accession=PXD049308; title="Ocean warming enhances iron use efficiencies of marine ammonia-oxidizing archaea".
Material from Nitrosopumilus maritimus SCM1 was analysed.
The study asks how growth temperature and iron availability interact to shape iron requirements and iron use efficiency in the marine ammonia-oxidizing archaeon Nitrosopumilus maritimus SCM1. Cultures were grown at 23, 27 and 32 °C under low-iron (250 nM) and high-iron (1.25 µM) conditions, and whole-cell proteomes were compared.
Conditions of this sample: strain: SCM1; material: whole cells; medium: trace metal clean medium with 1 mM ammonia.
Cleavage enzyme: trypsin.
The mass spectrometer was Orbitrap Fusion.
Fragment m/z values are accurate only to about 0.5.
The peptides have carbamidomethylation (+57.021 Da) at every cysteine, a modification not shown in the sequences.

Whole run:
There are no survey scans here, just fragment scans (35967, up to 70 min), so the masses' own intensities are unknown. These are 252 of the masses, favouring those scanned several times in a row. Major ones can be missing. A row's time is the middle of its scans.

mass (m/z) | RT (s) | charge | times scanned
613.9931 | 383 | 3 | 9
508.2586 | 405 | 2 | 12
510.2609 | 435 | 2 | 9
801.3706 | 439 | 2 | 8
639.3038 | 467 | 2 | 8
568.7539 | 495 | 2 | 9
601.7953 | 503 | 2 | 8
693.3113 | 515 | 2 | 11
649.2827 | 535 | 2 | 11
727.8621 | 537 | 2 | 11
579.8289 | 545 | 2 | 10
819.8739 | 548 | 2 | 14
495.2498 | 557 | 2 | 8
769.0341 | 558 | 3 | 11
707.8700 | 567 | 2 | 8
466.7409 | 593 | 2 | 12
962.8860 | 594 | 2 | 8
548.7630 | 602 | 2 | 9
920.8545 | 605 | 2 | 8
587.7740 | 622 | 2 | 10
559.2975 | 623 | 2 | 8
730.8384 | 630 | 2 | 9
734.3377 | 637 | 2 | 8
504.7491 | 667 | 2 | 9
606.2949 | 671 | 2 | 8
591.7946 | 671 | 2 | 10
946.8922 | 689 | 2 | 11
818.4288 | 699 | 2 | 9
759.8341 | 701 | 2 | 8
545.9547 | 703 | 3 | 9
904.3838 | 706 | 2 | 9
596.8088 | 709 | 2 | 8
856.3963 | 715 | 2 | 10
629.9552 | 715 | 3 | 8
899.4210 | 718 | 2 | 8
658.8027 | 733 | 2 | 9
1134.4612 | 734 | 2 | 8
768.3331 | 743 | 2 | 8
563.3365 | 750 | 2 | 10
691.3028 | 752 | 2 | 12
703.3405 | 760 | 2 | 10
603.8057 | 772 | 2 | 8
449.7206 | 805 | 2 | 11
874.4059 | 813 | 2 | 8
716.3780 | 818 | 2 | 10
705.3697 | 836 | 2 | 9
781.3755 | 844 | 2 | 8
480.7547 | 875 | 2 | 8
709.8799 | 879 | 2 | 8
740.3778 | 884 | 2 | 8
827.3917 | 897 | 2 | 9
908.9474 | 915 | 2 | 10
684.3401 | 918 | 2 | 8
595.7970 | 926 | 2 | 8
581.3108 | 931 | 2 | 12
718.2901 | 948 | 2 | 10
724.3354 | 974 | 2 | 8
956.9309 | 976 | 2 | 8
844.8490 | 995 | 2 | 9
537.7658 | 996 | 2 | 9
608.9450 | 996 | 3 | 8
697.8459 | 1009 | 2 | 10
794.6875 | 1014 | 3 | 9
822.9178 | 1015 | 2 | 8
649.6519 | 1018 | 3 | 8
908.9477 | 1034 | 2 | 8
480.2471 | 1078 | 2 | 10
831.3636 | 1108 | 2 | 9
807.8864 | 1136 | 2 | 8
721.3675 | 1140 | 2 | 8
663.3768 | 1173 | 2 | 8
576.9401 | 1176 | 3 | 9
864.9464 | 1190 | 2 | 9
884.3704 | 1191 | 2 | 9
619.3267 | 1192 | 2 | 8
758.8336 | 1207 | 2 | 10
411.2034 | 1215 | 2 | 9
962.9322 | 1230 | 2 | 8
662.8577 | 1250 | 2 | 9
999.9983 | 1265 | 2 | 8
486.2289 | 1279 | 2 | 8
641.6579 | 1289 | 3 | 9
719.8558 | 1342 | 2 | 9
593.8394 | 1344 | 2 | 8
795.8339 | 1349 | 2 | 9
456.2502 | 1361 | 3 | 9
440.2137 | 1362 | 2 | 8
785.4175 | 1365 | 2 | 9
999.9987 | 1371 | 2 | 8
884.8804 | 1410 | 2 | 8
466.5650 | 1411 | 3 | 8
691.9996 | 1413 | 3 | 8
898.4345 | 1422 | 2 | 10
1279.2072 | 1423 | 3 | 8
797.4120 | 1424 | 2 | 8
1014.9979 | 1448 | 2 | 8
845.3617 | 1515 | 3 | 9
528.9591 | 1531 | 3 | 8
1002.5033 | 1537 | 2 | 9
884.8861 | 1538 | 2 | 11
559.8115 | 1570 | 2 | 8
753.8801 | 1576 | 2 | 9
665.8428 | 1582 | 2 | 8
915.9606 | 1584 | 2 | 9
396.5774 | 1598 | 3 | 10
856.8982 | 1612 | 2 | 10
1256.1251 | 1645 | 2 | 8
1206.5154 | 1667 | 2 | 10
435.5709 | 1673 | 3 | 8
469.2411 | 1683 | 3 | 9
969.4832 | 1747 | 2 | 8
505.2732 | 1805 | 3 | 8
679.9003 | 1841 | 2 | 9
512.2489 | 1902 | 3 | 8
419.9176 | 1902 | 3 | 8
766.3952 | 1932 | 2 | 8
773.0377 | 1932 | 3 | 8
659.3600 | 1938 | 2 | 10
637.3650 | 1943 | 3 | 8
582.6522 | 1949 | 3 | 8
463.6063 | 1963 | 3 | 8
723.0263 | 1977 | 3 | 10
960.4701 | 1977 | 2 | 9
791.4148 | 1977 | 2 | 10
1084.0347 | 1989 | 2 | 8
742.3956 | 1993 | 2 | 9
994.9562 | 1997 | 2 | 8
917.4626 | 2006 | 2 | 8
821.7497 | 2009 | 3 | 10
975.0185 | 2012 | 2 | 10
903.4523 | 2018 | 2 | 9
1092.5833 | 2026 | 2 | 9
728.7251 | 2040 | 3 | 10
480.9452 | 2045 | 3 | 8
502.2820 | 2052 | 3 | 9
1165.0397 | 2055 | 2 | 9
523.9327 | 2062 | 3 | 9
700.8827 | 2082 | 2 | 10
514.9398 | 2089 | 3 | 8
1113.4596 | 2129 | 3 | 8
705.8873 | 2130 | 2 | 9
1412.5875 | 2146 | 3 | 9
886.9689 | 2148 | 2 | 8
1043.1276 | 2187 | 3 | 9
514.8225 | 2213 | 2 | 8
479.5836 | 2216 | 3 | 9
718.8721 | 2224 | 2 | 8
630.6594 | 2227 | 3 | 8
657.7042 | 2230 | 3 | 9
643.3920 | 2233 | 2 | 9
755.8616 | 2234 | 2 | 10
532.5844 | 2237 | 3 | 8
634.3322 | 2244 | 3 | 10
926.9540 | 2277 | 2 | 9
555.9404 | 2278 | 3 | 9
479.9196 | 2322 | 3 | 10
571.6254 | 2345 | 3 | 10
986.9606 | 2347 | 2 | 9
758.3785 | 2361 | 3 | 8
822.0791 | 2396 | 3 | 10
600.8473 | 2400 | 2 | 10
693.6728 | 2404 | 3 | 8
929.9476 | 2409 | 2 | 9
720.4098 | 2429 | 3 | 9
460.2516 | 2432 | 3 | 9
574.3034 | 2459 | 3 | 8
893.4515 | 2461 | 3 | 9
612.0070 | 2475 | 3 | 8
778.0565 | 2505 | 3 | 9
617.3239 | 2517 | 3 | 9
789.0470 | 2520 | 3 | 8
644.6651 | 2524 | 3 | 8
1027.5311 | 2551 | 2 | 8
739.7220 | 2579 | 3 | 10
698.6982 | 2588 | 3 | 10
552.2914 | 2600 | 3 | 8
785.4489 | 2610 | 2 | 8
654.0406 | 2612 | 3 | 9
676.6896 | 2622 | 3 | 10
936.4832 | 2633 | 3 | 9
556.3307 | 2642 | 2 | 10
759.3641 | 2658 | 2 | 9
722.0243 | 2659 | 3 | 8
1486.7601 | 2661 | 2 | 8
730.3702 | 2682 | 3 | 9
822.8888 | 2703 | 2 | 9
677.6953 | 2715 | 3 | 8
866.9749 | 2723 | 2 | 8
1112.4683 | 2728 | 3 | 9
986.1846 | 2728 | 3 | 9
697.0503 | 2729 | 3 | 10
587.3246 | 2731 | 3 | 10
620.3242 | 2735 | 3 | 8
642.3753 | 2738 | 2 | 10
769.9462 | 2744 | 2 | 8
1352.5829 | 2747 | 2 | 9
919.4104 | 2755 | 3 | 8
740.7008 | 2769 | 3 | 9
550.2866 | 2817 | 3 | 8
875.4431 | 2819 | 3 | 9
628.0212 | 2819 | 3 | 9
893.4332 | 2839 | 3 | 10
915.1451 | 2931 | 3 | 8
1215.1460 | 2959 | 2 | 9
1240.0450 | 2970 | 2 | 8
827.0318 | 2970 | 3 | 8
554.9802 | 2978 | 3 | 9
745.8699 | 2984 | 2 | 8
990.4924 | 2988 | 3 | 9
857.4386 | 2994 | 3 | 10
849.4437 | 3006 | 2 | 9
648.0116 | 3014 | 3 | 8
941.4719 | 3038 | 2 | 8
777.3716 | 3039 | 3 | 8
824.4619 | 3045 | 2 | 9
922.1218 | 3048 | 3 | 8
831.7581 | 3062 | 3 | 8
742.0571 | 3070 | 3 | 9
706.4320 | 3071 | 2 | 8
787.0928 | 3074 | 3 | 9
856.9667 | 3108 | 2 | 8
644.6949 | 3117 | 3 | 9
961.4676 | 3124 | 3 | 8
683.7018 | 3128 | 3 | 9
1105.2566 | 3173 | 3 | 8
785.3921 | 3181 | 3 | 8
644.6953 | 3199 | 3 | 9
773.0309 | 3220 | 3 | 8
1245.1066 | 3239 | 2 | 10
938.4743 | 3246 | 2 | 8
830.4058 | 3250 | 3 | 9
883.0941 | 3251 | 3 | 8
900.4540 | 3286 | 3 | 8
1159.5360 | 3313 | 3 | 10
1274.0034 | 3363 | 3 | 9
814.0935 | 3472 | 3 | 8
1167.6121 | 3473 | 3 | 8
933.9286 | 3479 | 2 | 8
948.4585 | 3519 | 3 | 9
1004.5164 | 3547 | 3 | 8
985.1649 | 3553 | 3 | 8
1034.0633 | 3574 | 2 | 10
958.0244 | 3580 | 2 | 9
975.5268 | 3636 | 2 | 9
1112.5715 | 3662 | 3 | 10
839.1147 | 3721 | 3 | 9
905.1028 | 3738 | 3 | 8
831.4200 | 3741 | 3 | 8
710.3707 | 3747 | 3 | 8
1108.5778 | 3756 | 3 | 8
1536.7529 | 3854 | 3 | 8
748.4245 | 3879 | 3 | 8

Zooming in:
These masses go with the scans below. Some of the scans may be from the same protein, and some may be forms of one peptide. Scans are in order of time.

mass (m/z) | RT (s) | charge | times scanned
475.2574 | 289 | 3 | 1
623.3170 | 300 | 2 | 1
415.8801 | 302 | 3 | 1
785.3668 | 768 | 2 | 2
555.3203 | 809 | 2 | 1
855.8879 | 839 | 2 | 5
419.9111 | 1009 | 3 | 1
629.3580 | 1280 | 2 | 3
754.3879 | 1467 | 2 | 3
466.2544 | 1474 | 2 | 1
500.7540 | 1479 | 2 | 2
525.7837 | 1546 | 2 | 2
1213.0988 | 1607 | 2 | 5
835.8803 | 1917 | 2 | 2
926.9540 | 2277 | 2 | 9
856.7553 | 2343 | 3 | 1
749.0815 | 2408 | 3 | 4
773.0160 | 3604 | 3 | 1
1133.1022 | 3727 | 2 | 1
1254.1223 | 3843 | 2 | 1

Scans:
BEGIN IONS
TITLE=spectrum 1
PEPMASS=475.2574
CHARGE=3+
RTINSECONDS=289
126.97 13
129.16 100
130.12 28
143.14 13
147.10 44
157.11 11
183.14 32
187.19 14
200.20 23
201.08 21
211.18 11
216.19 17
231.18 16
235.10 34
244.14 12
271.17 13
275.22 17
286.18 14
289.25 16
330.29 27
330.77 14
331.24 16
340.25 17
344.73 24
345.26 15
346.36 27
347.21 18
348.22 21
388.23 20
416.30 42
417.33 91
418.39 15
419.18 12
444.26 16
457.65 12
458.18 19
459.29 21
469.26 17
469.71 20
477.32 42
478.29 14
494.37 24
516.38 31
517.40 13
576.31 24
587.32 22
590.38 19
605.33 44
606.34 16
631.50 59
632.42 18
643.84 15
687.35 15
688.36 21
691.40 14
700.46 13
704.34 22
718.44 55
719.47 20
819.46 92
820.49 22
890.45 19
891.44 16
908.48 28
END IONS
Putative peptide: EYGSRLITNKDK
ID confidence: 99%
From: tRNA methyltransferase complex GCD14 subunit (Nmar_0690, A9A497)
What each peak is:
  129.16 y1-H2O
  819.46 b7
  718.44 y6
  605.33 y5
  147.10 y1
  416.30 y7^2
  494.37 y8^2
  587.32 y5-H2O
  820.49 b7 M+1
  719.47 y6 M+1
  275.22 b2-H2O
  606.34 y5 M+1

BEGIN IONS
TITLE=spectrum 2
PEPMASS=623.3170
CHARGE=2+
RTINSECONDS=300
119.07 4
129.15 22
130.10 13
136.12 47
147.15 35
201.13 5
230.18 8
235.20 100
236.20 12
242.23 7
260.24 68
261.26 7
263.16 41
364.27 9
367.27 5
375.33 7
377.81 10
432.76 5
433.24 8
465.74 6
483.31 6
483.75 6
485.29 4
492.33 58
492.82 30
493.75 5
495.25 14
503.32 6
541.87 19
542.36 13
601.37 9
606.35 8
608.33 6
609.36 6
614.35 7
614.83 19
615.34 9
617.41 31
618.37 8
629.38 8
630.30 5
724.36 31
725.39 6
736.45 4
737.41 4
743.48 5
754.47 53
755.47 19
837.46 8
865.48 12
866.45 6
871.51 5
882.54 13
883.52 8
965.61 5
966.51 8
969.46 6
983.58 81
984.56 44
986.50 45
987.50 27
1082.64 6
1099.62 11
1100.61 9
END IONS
Putative peptide: YVTQHNQDLK
ID confidence: 99%
From: tRNA methyltransferase complex GCD14 subunit (Nmar_0690, A9A497)
What each peak is:
  235.20 a2
  983.58 y8
  260.24 y2
  492.33 b4
  754.47 y6
  986.50 b8
  984.56 y8 M+1
  263.16 b2
  147.15 y1
  617.41 y5
  987.50 b8 M+1
  129.15 y1-H2O
  755.47 y6 M+1
  882.54 y7
  865.48 y7-NH3
  1099.62 b9
  377.81 y6^2
  364.27 b3
  601.37 a5
  1100.61 b9 M+1
  966.51 y8-NH3
  629.38 b5
  883.52 y7 M+1
  618.37 y5 M+1
  242.23 y2-H2O
  375.33 y3
  614.35 precursor-H2O^2
  503.32 y4
  969.46 b8-NH3
  483.31 y8-H2O^2
  866.45 y7-NH3 M+1
  965.61 y8-H2O
  432.76 y7-H2O^2
  743.48 b6
  871.51 b7
  736.45 y6-H2O

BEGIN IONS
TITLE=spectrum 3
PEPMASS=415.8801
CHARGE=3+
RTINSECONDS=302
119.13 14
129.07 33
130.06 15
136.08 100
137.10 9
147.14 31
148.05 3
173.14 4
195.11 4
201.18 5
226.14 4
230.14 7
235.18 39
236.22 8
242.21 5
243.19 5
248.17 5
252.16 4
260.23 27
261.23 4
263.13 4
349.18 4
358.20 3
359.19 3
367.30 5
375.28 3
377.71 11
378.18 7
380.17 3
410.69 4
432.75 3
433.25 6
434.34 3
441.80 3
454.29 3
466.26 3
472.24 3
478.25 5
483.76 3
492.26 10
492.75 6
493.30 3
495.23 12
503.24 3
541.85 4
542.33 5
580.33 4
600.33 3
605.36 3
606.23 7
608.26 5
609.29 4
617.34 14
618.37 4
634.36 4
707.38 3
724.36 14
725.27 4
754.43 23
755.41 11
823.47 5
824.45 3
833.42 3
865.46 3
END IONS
Same neutral mass as scan 2, at another charge and at about the same time. The peaks in common include that scan's b2, y1, y2, y3, y4, y5, y6 and y6^2.
Putative peptide: YVTQHNQDLK
ID confidence: 99%
From: tRNA methyltransferase complex GCD14 subunit (Nmar_0690, A9A497)
What each peak is:
  136.08 Imm-Y
  235.18 a2
  129.07 y1-H2O
  147.14 y1
  260.23 y2
  754.43 y6
  617.34 y5
  755.41 y6 M+1
  377.71 y6^2
  492.26 b4 or y8^2
  242.21 y2-H2O
  618.37 y5 M+1
  263.13 b2
  358.20 y3-NH3
  441.80 y7^2
  503.24 y4
  375.28 y3

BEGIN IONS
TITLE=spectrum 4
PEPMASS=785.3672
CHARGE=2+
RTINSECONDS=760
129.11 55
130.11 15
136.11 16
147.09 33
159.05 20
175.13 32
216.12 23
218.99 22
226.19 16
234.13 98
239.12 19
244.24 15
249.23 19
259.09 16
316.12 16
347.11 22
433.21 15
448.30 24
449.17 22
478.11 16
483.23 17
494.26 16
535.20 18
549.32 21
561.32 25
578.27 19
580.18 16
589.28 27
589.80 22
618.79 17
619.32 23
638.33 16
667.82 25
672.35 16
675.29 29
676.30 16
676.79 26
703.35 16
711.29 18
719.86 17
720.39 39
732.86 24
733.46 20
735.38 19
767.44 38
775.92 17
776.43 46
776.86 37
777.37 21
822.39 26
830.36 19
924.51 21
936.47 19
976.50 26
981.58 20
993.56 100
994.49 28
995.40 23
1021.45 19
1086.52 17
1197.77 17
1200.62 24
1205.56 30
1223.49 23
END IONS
Putative peptide: MSDDKGNSWTTISK
ID confidence: 99%
From: Glycosyl hydrolase BNR repeat-containing protein (Nmar_1660, A9A1P1)
What each peak is:
  993.56 y9
  234.13 y2
  129.11 y1-H2O
  776.43 precursor-H2O^2
  147.09 y1
  1205.56 b11-H2O
  994.49 y9 M+1
  822.39 y7
  976.50 y9-NH3
  561.32 y10^2
  448.30 y4
  1223.49 b11
  216.12 y2-H2O
  449.17 b4
  218.99 b2
  347.11 y3
  549.32 y5
  159.05 Imm-W
  936.47 y8
  1021.45 b9
  735.38 y6
  618.79 y11^2
  719.86 y13^2
  316.12 b3-H2O

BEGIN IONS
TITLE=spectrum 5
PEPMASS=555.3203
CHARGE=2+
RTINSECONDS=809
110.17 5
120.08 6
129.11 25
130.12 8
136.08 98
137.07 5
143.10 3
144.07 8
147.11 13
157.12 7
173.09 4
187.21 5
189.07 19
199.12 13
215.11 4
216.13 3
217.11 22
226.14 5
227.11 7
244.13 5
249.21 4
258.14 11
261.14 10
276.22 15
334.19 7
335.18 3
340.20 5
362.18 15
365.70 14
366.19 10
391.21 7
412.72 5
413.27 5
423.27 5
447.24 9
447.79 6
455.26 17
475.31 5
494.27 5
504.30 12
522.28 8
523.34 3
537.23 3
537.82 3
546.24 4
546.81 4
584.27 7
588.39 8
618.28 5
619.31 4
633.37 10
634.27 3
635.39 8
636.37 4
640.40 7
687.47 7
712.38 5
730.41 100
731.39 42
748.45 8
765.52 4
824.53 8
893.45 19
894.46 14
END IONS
Putative peptide: GVEHVLLTNK
ID confidence: 99%
From: PfkB domain protein (Nmar_0922, A9A2A7)
What each peak is:
  730.41 b7-H2O
  731.39 b7-H2O M+1
  129.11 a2 or y1-H2O
  362.18 y3
  147.11 y1
  504.30 b5-H2O
  258.14 a3
  261.14 y2
  635.39 b6
  522.28 b5
  824.53 y7
  748.45 b7
  588.39 y5
  157.12 b2
  687.47 y6
  412.72 y7^2
  423.27 b4
  475.31 y4
  110.17 Imm-H
  494.27 a5
  244.13 y2-NH3
  636.37 b6 M+1
  523.34 b5 M+1

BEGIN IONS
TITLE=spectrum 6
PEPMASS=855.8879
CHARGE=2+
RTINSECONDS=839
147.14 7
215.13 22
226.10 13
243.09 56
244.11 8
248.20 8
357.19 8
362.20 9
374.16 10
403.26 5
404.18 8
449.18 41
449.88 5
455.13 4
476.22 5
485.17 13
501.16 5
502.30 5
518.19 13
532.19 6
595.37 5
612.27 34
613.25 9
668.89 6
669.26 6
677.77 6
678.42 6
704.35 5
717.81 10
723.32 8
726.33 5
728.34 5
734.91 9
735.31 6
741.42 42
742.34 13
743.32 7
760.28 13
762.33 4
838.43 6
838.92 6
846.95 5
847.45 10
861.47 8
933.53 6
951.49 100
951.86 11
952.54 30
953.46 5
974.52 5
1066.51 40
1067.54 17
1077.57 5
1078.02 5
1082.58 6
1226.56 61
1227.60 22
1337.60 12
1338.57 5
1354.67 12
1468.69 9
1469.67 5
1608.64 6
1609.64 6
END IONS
Putative peptide: LENQCDPIEYSNTK
ID confidence: 99%
From: PfkB domain protein (Nmar_0922, A9A2A7)
What each peak is:
  951.49 y8
  1226.56 y10
  243.09 b2
  741.42 y6
  449.18 y4
  1066.51 y9
  612.27 y5
  1227.60 y10 M+1
  215.13 a2
  1067.54 y9 M+1
  485.17 b4
  760.28 b6
  226.10 b2-NH3
  1337.60 y11-NH3
  1354.67 y11
  613.25 y5 M+1
  1468.69 y12
  734.91 y12^2
  362.20 y3
  723.32 y6-H2O
  357.19 b3
  248.20 y2
  147.14 y1
  668.89 y11-H2O^2
  677.77 y11^2
  933.53 y8-H2O
  1082.58 b9-NH3
  1469.67 y12 M+1
  1338.57 y11-NH3 M+1
  476.22 y8^2
  846.95 precursor-H2O^2
  595.37 y5-NH3

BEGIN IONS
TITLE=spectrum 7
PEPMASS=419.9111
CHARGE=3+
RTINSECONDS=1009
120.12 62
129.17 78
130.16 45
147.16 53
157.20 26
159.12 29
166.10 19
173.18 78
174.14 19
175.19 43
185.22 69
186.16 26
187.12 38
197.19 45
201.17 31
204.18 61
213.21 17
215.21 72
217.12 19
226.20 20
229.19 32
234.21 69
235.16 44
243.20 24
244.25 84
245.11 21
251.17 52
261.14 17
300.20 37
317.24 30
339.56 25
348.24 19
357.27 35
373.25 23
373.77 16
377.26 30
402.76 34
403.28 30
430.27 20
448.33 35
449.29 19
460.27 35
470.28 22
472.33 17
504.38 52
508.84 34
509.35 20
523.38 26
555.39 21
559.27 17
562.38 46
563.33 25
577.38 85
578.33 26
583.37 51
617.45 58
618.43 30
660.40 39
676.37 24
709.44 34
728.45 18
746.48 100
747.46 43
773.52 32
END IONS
Putative peptide: VLDAIELSNRK
ID confidence: 98%
From: Oxidoreductase domain protein (Nmar_0153, A9A1T0)
What each peak is:
  746.48 y6
  129.17 y1-H2O
  185.22 a2
  617.45 y5
  147.16 y1
  504.38 y4
  747.46 y6 M+1
  300.20 a3
  618.43 y5 M+1
  523.38 y9^2
  430.27 y7^2
  213.21 b2
  373.77 y6^2

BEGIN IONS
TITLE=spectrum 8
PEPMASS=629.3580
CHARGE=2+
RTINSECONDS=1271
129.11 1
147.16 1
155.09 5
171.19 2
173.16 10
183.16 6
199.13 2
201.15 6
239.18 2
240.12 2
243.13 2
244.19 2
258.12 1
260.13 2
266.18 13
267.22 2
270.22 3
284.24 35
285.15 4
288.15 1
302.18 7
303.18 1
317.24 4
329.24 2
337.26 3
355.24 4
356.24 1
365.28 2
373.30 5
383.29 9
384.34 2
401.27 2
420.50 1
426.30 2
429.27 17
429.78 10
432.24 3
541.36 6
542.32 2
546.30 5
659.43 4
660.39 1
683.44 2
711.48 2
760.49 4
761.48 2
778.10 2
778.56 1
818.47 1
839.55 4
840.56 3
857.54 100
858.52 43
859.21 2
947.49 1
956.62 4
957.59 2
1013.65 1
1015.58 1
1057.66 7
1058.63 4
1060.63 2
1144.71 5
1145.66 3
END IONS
Putative peptide: ISTVPTINDGLK
ID confidence: 99%
From: Oxidoreductase domain protein (Nmar_0153, A9A1T0)
What each peak is:
  857.54 y8
  858.52 y8 M+1
  284.24 b3-H2O
  429.27 y8^2
  173.16 a2
  383.29 b4-H2O
  1057.66 y10
  302.18 b3
  201.15 b2
  183.16 b2-H2O
  373.30 a4
  546.30 y5
  1144.71 y11
  956.62 y9
  839.55 y8-H2O
  760.49 y7
  317.24 y3
  659.43 y6
  1058.63 y10 M+1
  1145.66 y11 M+1
  432.24 y4
  957.59 y9 M+1
  761.48 y7 M+1
  384.34 b4-H2O M+1
  660.39 y6 M+1
  147.16 y1

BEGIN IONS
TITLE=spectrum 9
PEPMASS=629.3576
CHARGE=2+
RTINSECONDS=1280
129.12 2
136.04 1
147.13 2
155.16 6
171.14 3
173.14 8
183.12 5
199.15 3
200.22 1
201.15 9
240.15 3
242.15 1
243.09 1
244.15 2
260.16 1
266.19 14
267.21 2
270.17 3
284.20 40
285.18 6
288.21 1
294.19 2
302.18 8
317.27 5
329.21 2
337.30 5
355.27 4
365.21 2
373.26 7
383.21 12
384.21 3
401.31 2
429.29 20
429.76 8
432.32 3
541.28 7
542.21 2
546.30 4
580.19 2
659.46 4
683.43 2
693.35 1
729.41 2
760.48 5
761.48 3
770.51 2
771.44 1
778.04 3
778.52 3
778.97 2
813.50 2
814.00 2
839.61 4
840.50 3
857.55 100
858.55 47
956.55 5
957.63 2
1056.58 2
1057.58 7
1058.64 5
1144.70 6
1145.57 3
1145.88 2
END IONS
Same precursor as scan 8 and at about the same time. Recurring here: scan 8's y5, y6, y7, y8, y8^2, y9, y10 and y11.
Putative peptide: ISTVPTINDGLK
ID confidence: 99%
From: Oxidoreductase domain protein (Nmar_0153, A9A1T0)
What each peak is:
  857.55 y8
  858.55 y8 M+1
  284.20 b3-H2O
  429.29 y8^2
  383.21 b4-H2O
  201.15 b2
  173.14 a2
  302.18 b3
  1057.58 y10
  373.26 a4
  1144.70 y11
  317.27 y3
  183.12 b2-H2O
  760.48 y7
  1058.64 y10 M+1
  956.55 y9
  546.30 y5
  659.46 y6
  839.61 y8-H2O
  432.32 y4
  761.48 y7 M+1
  1145.57 y11 M+1
  147.13 y1
  957.63 y9 M+1
  401.31 b4
  129.12 y1-H2O

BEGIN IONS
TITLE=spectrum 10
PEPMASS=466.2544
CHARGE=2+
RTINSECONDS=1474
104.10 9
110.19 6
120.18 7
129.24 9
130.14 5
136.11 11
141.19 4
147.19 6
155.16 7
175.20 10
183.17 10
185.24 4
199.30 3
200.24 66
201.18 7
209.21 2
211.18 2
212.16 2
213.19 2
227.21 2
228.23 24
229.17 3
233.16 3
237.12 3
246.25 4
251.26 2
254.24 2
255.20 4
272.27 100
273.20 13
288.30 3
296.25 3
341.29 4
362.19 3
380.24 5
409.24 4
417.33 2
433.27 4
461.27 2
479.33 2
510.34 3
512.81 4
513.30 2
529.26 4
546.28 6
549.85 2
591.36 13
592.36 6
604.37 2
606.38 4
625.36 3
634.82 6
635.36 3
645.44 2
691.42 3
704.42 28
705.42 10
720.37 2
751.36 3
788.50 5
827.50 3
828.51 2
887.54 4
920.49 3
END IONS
Putative peptide: NIIGFDPR
ID confidence: 99%
From: Oxidoreductase domain protein (Nmar_0153, A9A1T0)
What each peak is:
  272.27 y2
  200.24 a2
  704.42 y6
  228.23 b2
  591.36 y5
  705.42 y6 M+1
  175.20 y1
  120.18 Imm-F
  592.36 y5 M+1
  380.24 b4-H2O
  255.20 y2-NH3
  341.29 b3
  296.25 y5^2
  254.24 y2-H2O
  211.18 b2-NH3

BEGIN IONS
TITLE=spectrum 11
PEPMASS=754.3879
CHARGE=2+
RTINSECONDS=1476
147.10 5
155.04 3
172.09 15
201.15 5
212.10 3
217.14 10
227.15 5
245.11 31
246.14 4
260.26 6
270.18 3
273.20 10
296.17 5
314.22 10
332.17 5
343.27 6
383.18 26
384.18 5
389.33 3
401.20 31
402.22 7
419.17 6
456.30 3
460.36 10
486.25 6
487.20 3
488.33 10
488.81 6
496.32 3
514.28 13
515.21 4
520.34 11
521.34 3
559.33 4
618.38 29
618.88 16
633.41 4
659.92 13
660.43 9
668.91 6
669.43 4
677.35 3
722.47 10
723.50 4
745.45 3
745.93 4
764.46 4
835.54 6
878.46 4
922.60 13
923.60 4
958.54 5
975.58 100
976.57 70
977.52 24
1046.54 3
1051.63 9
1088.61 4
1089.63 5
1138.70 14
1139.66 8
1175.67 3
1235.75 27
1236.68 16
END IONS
Putative peptide: GNTPSESLYVAEIK
ID confidence: 99%
From: Oxidoreductase domain protein (Nmar_0153, A9A1T0)
What each peak is:
  245.11 a3
  618.38 y11^2
  1235.75 y11
  1236.68 y11 M+1
  172.09 b2
  1138.70 y10
  922.60 y8
  659.92 y12-H2O^2
  722.47 y6
  460.36 y4
  273.20 b3
  1051.63 y9
  1139.66 y10 M+1
  260.26 y2
  668.91 y12^2
  835.54 y7
  147.10 y1
  559.33 y5
  923.60 y8 M+1
  723.50 y6 M+1
  389.33 y3
  745.45 precursor-H2O^2
  155.04 b2-NH3

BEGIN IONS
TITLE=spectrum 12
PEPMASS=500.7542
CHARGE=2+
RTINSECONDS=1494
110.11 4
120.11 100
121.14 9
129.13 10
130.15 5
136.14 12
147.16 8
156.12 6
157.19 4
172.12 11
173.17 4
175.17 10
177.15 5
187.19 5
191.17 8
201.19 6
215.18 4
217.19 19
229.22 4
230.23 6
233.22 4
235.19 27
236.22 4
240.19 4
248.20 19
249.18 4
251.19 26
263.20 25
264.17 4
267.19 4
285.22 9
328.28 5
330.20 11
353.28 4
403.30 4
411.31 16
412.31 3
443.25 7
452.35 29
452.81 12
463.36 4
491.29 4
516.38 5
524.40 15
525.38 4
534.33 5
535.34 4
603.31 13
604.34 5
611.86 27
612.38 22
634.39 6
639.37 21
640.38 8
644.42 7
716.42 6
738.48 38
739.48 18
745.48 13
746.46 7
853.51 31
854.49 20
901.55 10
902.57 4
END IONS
Putative peptide: FDVDLYTK
ID confidence: 99%
From: PfkB domain protein (Nmar_0922, A9A2A7)
What each peak is:
  738.48 y6
  853.51 y7
  235.19 a2
  263.20 b2
  639.37 y5
  854.49 b7
  248.20 y2
  739.48 y6 M+1
  411.31 y3
  524.40 y4
  136.14 Imm-Y
  129.13 y1-H2O
  640.38 y5 M+1
  147.16 y1
  230.23 y2-H2O
  525.38 y4 M+1
  412.31 y3 M+1

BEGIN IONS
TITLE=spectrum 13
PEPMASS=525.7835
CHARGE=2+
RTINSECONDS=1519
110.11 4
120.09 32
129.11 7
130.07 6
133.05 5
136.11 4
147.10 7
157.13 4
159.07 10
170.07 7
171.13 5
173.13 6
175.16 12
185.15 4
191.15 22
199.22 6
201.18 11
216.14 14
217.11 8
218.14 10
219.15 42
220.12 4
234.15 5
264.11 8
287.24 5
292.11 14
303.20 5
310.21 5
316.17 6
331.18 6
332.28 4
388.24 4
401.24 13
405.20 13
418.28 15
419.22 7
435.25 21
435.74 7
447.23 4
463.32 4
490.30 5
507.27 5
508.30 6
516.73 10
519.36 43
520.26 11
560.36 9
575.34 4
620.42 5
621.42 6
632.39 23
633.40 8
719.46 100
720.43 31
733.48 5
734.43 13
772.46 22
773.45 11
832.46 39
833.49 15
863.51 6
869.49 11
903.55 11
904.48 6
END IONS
Putative peptide: FAISITGADR
ID confidence: 99%
From: PfkB domain protein (Nmar_0922, A9A2A7)
What each peak is:
  719.46 y7
  519.36 y5
  219.15 b2
  832.46 y8
  720.43 y7 M+1
  632.39 y6
  191.15 a2
  418.28 y4
  833.49 y8 M+1
  401.24 b4-H2O or y4-NH3
  175.16 y1
  201.18 b2-H2O
  520.26 y5 M+1
  903.55 y9
  516.73 precursor-H2O^2
  633.40 b6
  904.48 y9 M+1
  733.48 a8
  332.28 b3
  157.13 y1-H2O

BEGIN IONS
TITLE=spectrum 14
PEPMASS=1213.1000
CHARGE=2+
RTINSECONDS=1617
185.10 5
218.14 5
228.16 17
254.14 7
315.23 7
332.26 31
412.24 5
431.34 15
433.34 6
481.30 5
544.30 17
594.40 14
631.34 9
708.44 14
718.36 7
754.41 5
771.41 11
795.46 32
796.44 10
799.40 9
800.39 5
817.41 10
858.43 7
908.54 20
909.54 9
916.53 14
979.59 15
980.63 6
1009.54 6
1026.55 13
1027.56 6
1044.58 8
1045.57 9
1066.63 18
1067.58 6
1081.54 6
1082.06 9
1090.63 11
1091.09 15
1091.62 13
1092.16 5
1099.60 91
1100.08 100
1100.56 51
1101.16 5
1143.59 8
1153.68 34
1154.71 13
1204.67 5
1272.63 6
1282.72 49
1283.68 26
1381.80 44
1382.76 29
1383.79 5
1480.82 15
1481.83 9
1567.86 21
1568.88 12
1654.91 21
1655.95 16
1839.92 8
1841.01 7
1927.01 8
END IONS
Putative peptide: INPSSSGQSSVVESSALSNYVNAK
ID confidence: 99%
From: Proton-translocating NADH-quinone oxidoreductase, chain M (Nmar_0284, A9A3Z6)
What each peak is:
  1099.60 y22^2
  1282.72 y12
  1381.80 y13
  1153.68 y11
  795.46 y7
  332.26 y3
  1382.76 y13 M+1
  1283.68 y12 M+1
  1654.91 y16
  1567.86 y15
  908.54 y8
  1066.63 y10
  228.16 b2
  1655.95 y16 M+1
  431.34 y4
  1480.82 y14
  979.59 y9
  594.40 y5
  708.44 y6
  1154.71 y11 M+1
  1026.55 b11-H2O
  1568.88 y15 M+1
  771.41 b8
  1090.63 y22-H2O^2
  796.44 y7 M+1
  1481.83 y14 M+1
  909.54 y8 M+1
  1143.59 b12
  1044.58 b11
  1927.01 y19
  1839.92 y18
  315.23 y3-NH3
  1841.01 y18 M+1
  858.43 b9
  980.63 y9 M+1
  1067.58 y10 M+1
  1272.63 b13
  754.41 b8-NH3
  218.14 y2
  412.24 b4
  481.30 b5-H2O

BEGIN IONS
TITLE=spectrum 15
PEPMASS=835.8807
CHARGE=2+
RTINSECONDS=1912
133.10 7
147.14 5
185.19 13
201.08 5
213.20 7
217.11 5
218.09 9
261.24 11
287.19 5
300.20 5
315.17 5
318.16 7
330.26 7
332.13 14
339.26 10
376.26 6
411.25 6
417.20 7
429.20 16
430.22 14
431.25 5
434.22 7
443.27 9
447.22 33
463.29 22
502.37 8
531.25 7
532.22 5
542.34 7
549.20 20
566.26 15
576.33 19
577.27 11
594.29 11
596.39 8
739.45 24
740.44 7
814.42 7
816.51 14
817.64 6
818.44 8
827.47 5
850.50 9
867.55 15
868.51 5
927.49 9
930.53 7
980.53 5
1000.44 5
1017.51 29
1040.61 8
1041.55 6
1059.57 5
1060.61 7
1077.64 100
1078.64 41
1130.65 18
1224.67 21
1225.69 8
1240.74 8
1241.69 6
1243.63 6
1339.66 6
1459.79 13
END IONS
Putative peptide: CGNDFPIQYLSDNK
ID confidence: 99%
From: PfkB domain protein (Nmar_0922, A9A2A7)
What each peak is:
  1077.64 y9
  1078.64 y9 M+1
  447.22 b4
  739.45 y6
  463.29 y4
  1224.67 y10
  576.33 y5
  429.20 b4-H2O
  566.26 a5
  867.55 y7
  332.13 b3
  261.24 y2
  594.29 b5
  218.09 b2
  850.50 y7-NH3
  1225.69 y10 M+1
  434.22 y7^2
  133.10 a1
  1060.61 y9-NH3
  740.44 y6 M+1
  376.26 y3
  1339.66 y11
  980.53 y8
  868.51 y7 M+1
  147.14 y1
  201.08 b2-NH3
  315.17 b3-NH3
  1059.57 y9-H2O

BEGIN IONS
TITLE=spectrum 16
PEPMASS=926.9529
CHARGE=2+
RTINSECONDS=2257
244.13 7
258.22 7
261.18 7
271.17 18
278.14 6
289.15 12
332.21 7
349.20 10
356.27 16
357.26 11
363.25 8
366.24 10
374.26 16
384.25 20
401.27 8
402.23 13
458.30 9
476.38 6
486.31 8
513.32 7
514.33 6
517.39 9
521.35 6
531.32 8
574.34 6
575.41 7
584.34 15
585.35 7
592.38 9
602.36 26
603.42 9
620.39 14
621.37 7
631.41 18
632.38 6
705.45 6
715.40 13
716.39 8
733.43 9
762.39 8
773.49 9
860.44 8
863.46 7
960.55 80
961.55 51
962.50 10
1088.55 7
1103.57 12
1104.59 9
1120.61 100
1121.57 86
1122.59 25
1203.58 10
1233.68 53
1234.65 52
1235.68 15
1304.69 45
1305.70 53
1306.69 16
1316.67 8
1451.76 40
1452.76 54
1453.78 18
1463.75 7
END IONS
Putative peptide: GSGSIFAICPTMNQLEK
ID confidence: 99%
From: tRNA methyltransferase complex GCD14 subunit (Nmar_0690, A9A497)
What each peak is:
  1120.61 y9
  1121.57 y9 M+1
  960.55 y8
  1233.68 y10
  1234.65 y10 M+1
  961.55 y8 M+1
  1304.69 y11
  1451.76 y12
  602.36 b7-H2O
  384.25 b5-H2O
  271.17 b4-H2O
  631.41 y5
  374.26 a5
  620.39 b7
  402.23 b5
  715.40 b8-H2O
  1103.57 y9-NH3
  289.15 b4
  603.42 b7-H2O M+1
  733.43 b8
  592.38 a7
  1104.59 y9-NH3 M+1
  517.39 y4
  531.32 b6-H2O
  762.39 y6
  261.18 a4
  863.46 y7
  258.22 y2-H2O
  621.37 b7 M+1
  632.38 y5 M+1
  705.45 a8
  521.35 a6

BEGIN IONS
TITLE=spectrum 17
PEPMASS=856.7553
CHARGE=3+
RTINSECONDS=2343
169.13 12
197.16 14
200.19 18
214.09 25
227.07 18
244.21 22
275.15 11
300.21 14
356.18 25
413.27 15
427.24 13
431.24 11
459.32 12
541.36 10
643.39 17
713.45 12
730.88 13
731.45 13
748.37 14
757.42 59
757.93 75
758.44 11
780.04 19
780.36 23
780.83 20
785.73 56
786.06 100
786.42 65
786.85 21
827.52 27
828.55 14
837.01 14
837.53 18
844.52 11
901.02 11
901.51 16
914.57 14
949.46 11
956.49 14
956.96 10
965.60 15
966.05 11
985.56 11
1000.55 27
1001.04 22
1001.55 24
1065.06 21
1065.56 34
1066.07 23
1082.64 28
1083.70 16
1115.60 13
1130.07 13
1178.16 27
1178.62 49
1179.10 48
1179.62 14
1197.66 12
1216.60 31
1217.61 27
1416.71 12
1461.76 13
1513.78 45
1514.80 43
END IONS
Putative peptide: VNPEEAQQLVTGTHDEMMVALQK
ID confidence: 90%
From: PfkB domain protein (Nmar_0922, A9A2A7)
What each peak is:
  786.06 y21^3
  1178.16 y21^2
  1000.55 y18^2
  214.09 b2
  780.36 y14^2
  1065.06 y19^2
  837.01 y15^2
  197.16 b2-NH3
  730.88 y13^2
  459.32 y4
  901.02 y16^2
  275.15 y2
  949.46 y8
  541.36 y5-NH3 or a5

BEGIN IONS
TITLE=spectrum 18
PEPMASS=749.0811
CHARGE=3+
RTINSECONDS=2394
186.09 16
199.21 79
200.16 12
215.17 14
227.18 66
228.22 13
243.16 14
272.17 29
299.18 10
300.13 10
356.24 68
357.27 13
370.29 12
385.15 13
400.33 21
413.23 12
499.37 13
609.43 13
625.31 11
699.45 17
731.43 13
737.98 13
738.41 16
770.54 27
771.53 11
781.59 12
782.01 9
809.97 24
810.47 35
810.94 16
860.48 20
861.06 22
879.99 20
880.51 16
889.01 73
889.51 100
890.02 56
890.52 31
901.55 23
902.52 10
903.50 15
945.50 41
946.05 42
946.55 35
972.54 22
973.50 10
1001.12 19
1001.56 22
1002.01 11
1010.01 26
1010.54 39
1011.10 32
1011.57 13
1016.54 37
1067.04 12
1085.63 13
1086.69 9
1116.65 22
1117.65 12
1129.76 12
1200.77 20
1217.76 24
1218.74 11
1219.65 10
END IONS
Putative peptide: ILEIGTGSGSLTSCVASIVKPR
ID confidence: 99%
From: tRNA methyltransferase complex GCD14 subunit (Nmar_0690, A9A497)
What each peak is:
  199.21 a2
  889.01 y18^2
  356.24 b3
  227.18 b2
  945.50 y19^2
  272.17 y2
  770.54 y7
  1010.01 y20^2
  1217.76 y11
  809.97 y16^2
  1116.65 y10
  400.33 y3
  860.48 y17^2
  879.99 y18-H2O^2
  699.45 y6
  609.43 b6-H2O or y11^2
  499.37 y4
  357.27 b3 M+1
  737.98 y14^2
  1117.65 y10 M+1
  781.59 y15^2
  1129.76 b12
  1218.74 y11 M+1

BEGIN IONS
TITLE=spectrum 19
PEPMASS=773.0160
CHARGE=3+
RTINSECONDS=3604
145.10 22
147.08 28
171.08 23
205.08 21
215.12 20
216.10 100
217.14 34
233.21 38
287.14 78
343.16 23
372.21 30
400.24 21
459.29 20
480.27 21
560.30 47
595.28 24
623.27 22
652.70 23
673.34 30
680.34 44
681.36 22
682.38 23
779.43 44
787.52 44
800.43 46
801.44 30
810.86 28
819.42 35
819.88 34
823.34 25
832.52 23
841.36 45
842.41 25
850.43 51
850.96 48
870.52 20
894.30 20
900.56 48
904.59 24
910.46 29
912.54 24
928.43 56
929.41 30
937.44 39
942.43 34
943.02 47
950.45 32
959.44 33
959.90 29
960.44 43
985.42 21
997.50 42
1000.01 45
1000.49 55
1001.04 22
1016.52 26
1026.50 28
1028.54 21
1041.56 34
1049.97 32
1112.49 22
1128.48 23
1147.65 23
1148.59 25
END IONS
Putative peptide: no peptide assigned

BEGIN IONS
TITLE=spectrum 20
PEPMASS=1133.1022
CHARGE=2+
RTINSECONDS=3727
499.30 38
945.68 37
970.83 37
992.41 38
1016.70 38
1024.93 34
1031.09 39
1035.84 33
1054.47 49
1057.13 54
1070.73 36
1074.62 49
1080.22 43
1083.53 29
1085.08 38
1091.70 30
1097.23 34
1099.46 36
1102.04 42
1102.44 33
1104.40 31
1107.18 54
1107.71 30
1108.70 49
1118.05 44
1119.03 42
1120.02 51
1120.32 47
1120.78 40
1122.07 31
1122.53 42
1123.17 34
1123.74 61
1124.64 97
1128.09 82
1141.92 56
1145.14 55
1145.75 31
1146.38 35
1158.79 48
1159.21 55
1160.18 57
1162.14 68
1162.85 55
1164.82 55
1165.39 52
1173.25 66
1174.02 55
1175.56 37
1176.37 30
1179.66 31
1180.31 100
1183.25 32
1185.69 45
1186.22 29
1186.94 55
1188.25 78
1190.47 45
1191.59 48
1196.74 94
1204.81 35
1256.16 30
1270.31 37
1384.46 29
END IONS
Putative peptide: DMDVALIDLGDPWIVIPQVR
ID confidence: 60%
From: tRNA methyltransferase complex GCD14 subunit (Nmar_0690, A9A497), if the peptide is right
What each peak is:
  499.30 y4
  1107.71 y9

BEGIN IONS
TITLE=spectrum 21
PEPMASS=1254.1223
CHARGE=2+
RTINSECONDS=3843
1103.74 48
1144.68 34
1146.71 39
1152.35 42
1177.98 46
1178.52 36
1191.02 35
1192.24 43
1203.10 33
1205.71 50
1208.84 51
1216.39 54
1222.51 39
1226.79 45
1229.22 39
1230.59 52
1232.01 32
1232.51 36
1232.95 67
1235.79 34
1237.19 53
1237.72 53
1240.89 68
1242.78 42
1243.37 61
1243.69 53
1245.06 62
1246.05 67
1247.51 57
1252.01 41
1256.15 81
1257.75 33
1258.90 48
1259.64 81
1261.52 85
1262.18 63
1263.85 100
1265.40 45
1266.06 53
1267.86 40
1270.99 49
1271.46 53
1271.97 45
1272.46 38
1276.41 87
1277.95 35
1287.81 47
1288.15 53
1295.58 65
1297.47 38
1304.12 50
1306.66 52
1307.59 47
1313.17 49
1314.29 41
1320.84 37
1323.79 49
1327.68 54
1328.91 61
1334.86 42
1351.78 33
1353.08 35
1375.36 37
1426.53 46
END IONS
Putative peptide: unidentified

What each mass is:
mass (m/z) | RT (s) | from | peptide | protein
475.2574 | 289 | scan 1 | EYGSRLITNKDK | tRNA methyltransferase complex GCD14 subunit (A9A497)
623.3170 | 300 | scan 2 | YVTQHNQDLK | tRNA methyltransferase complex GCD14 subunit (A9A497)
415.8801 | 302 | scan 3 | YVTQHNQDLK | tRNA methyltransferase complex GCD14 subunit (A9A497)
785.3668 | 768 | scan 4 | MSDDKGNSWTTISK | Glycosyl hydrolase BNR repeat-containing protein (A9A1P1)
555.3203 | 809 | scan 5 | GVEHVLLTNK | PfkB domain protein (A9A2A7)
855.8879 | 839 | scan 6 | LENQCDPIEYSNTK | PfkB domain protein (A9A2A7)
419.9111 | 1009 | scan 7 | VLDAIELSNRK | Oxidoreductase domain protein (A9A1T0)
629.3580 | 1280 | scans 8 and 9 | ISTVPTINDGLK | Oxidoreductase domain protein (A9A1T0)
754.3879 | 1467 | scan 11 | GNTPSESLYVAEIK | Oxidoreductase domain protein (A9A1T0)
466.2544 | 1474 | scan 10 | NIIGFDPR | Oxidoreductase domain protein (A9A1T0)
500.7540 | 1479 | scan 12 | FDVDLYTK | PfkB domain protein (A9A2A7)
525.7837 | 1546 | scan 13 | FAISITGADR | PfkB domain protein (A9A2A7)
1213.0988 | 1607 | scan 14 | INPSSSGQSSVVESSALSNYVNAK | Proton-translocating NADH-quinone oxidoreductase, chain M (A9A3Z6)
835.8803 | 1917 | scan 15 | CGNDFPIQYLSDNK | PfkB domain protein (A9A2A7)
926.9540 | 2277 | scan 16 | GSGSIFAICPTMNQLEK | tRNA methyltransferase complex GCD14 subunit (A9A497)
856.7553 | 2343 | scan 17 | VNPEEAQQLVTGTHDEMMVALQK | PfkB domain protein (A9A2A7)
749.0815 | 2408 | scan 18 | ILEIGTGSGSLTSCVASIVKPR | tRNA methyltransferase complex GCD14 subunit (A9A497)
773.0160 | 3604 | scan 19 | unassigned | -
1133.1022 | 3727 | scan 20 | DMDVALIDLGDPWIVIPQVR (uncertain) | tRNA methyltransferase complex GCD14 subunit (A9A497), if the peptide is right
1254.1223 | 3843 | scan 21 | unassigned | -

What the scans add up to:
- Scans 1, 2, 3, 16 and 18: 4 peptides of tRNA methyltransferase complex GCD14 subunit (Nmar_0690, A9A497). These scans cover residues 46-57, 100-121, 149-158 and 191-207 of its 293 residues. Scan 20 may belong here too.
- Scans 5, 6, 12, 13, 15 and 17: 6 peptides of PfkB domain protein (Nmar_0922, A9A2A7). These scans cover residues 40-61, 76-85, 89-102, 164-186 and 188-197 of its 289 residues.
- Scans 7, 8, 9, 10 and 11: 4 peptides of Oxidoreductase domain protein (Nmar_0153, A9A1T0). These scans cover residues 26-33, 46-57, 279-292 and 317-327 of its 335 residues.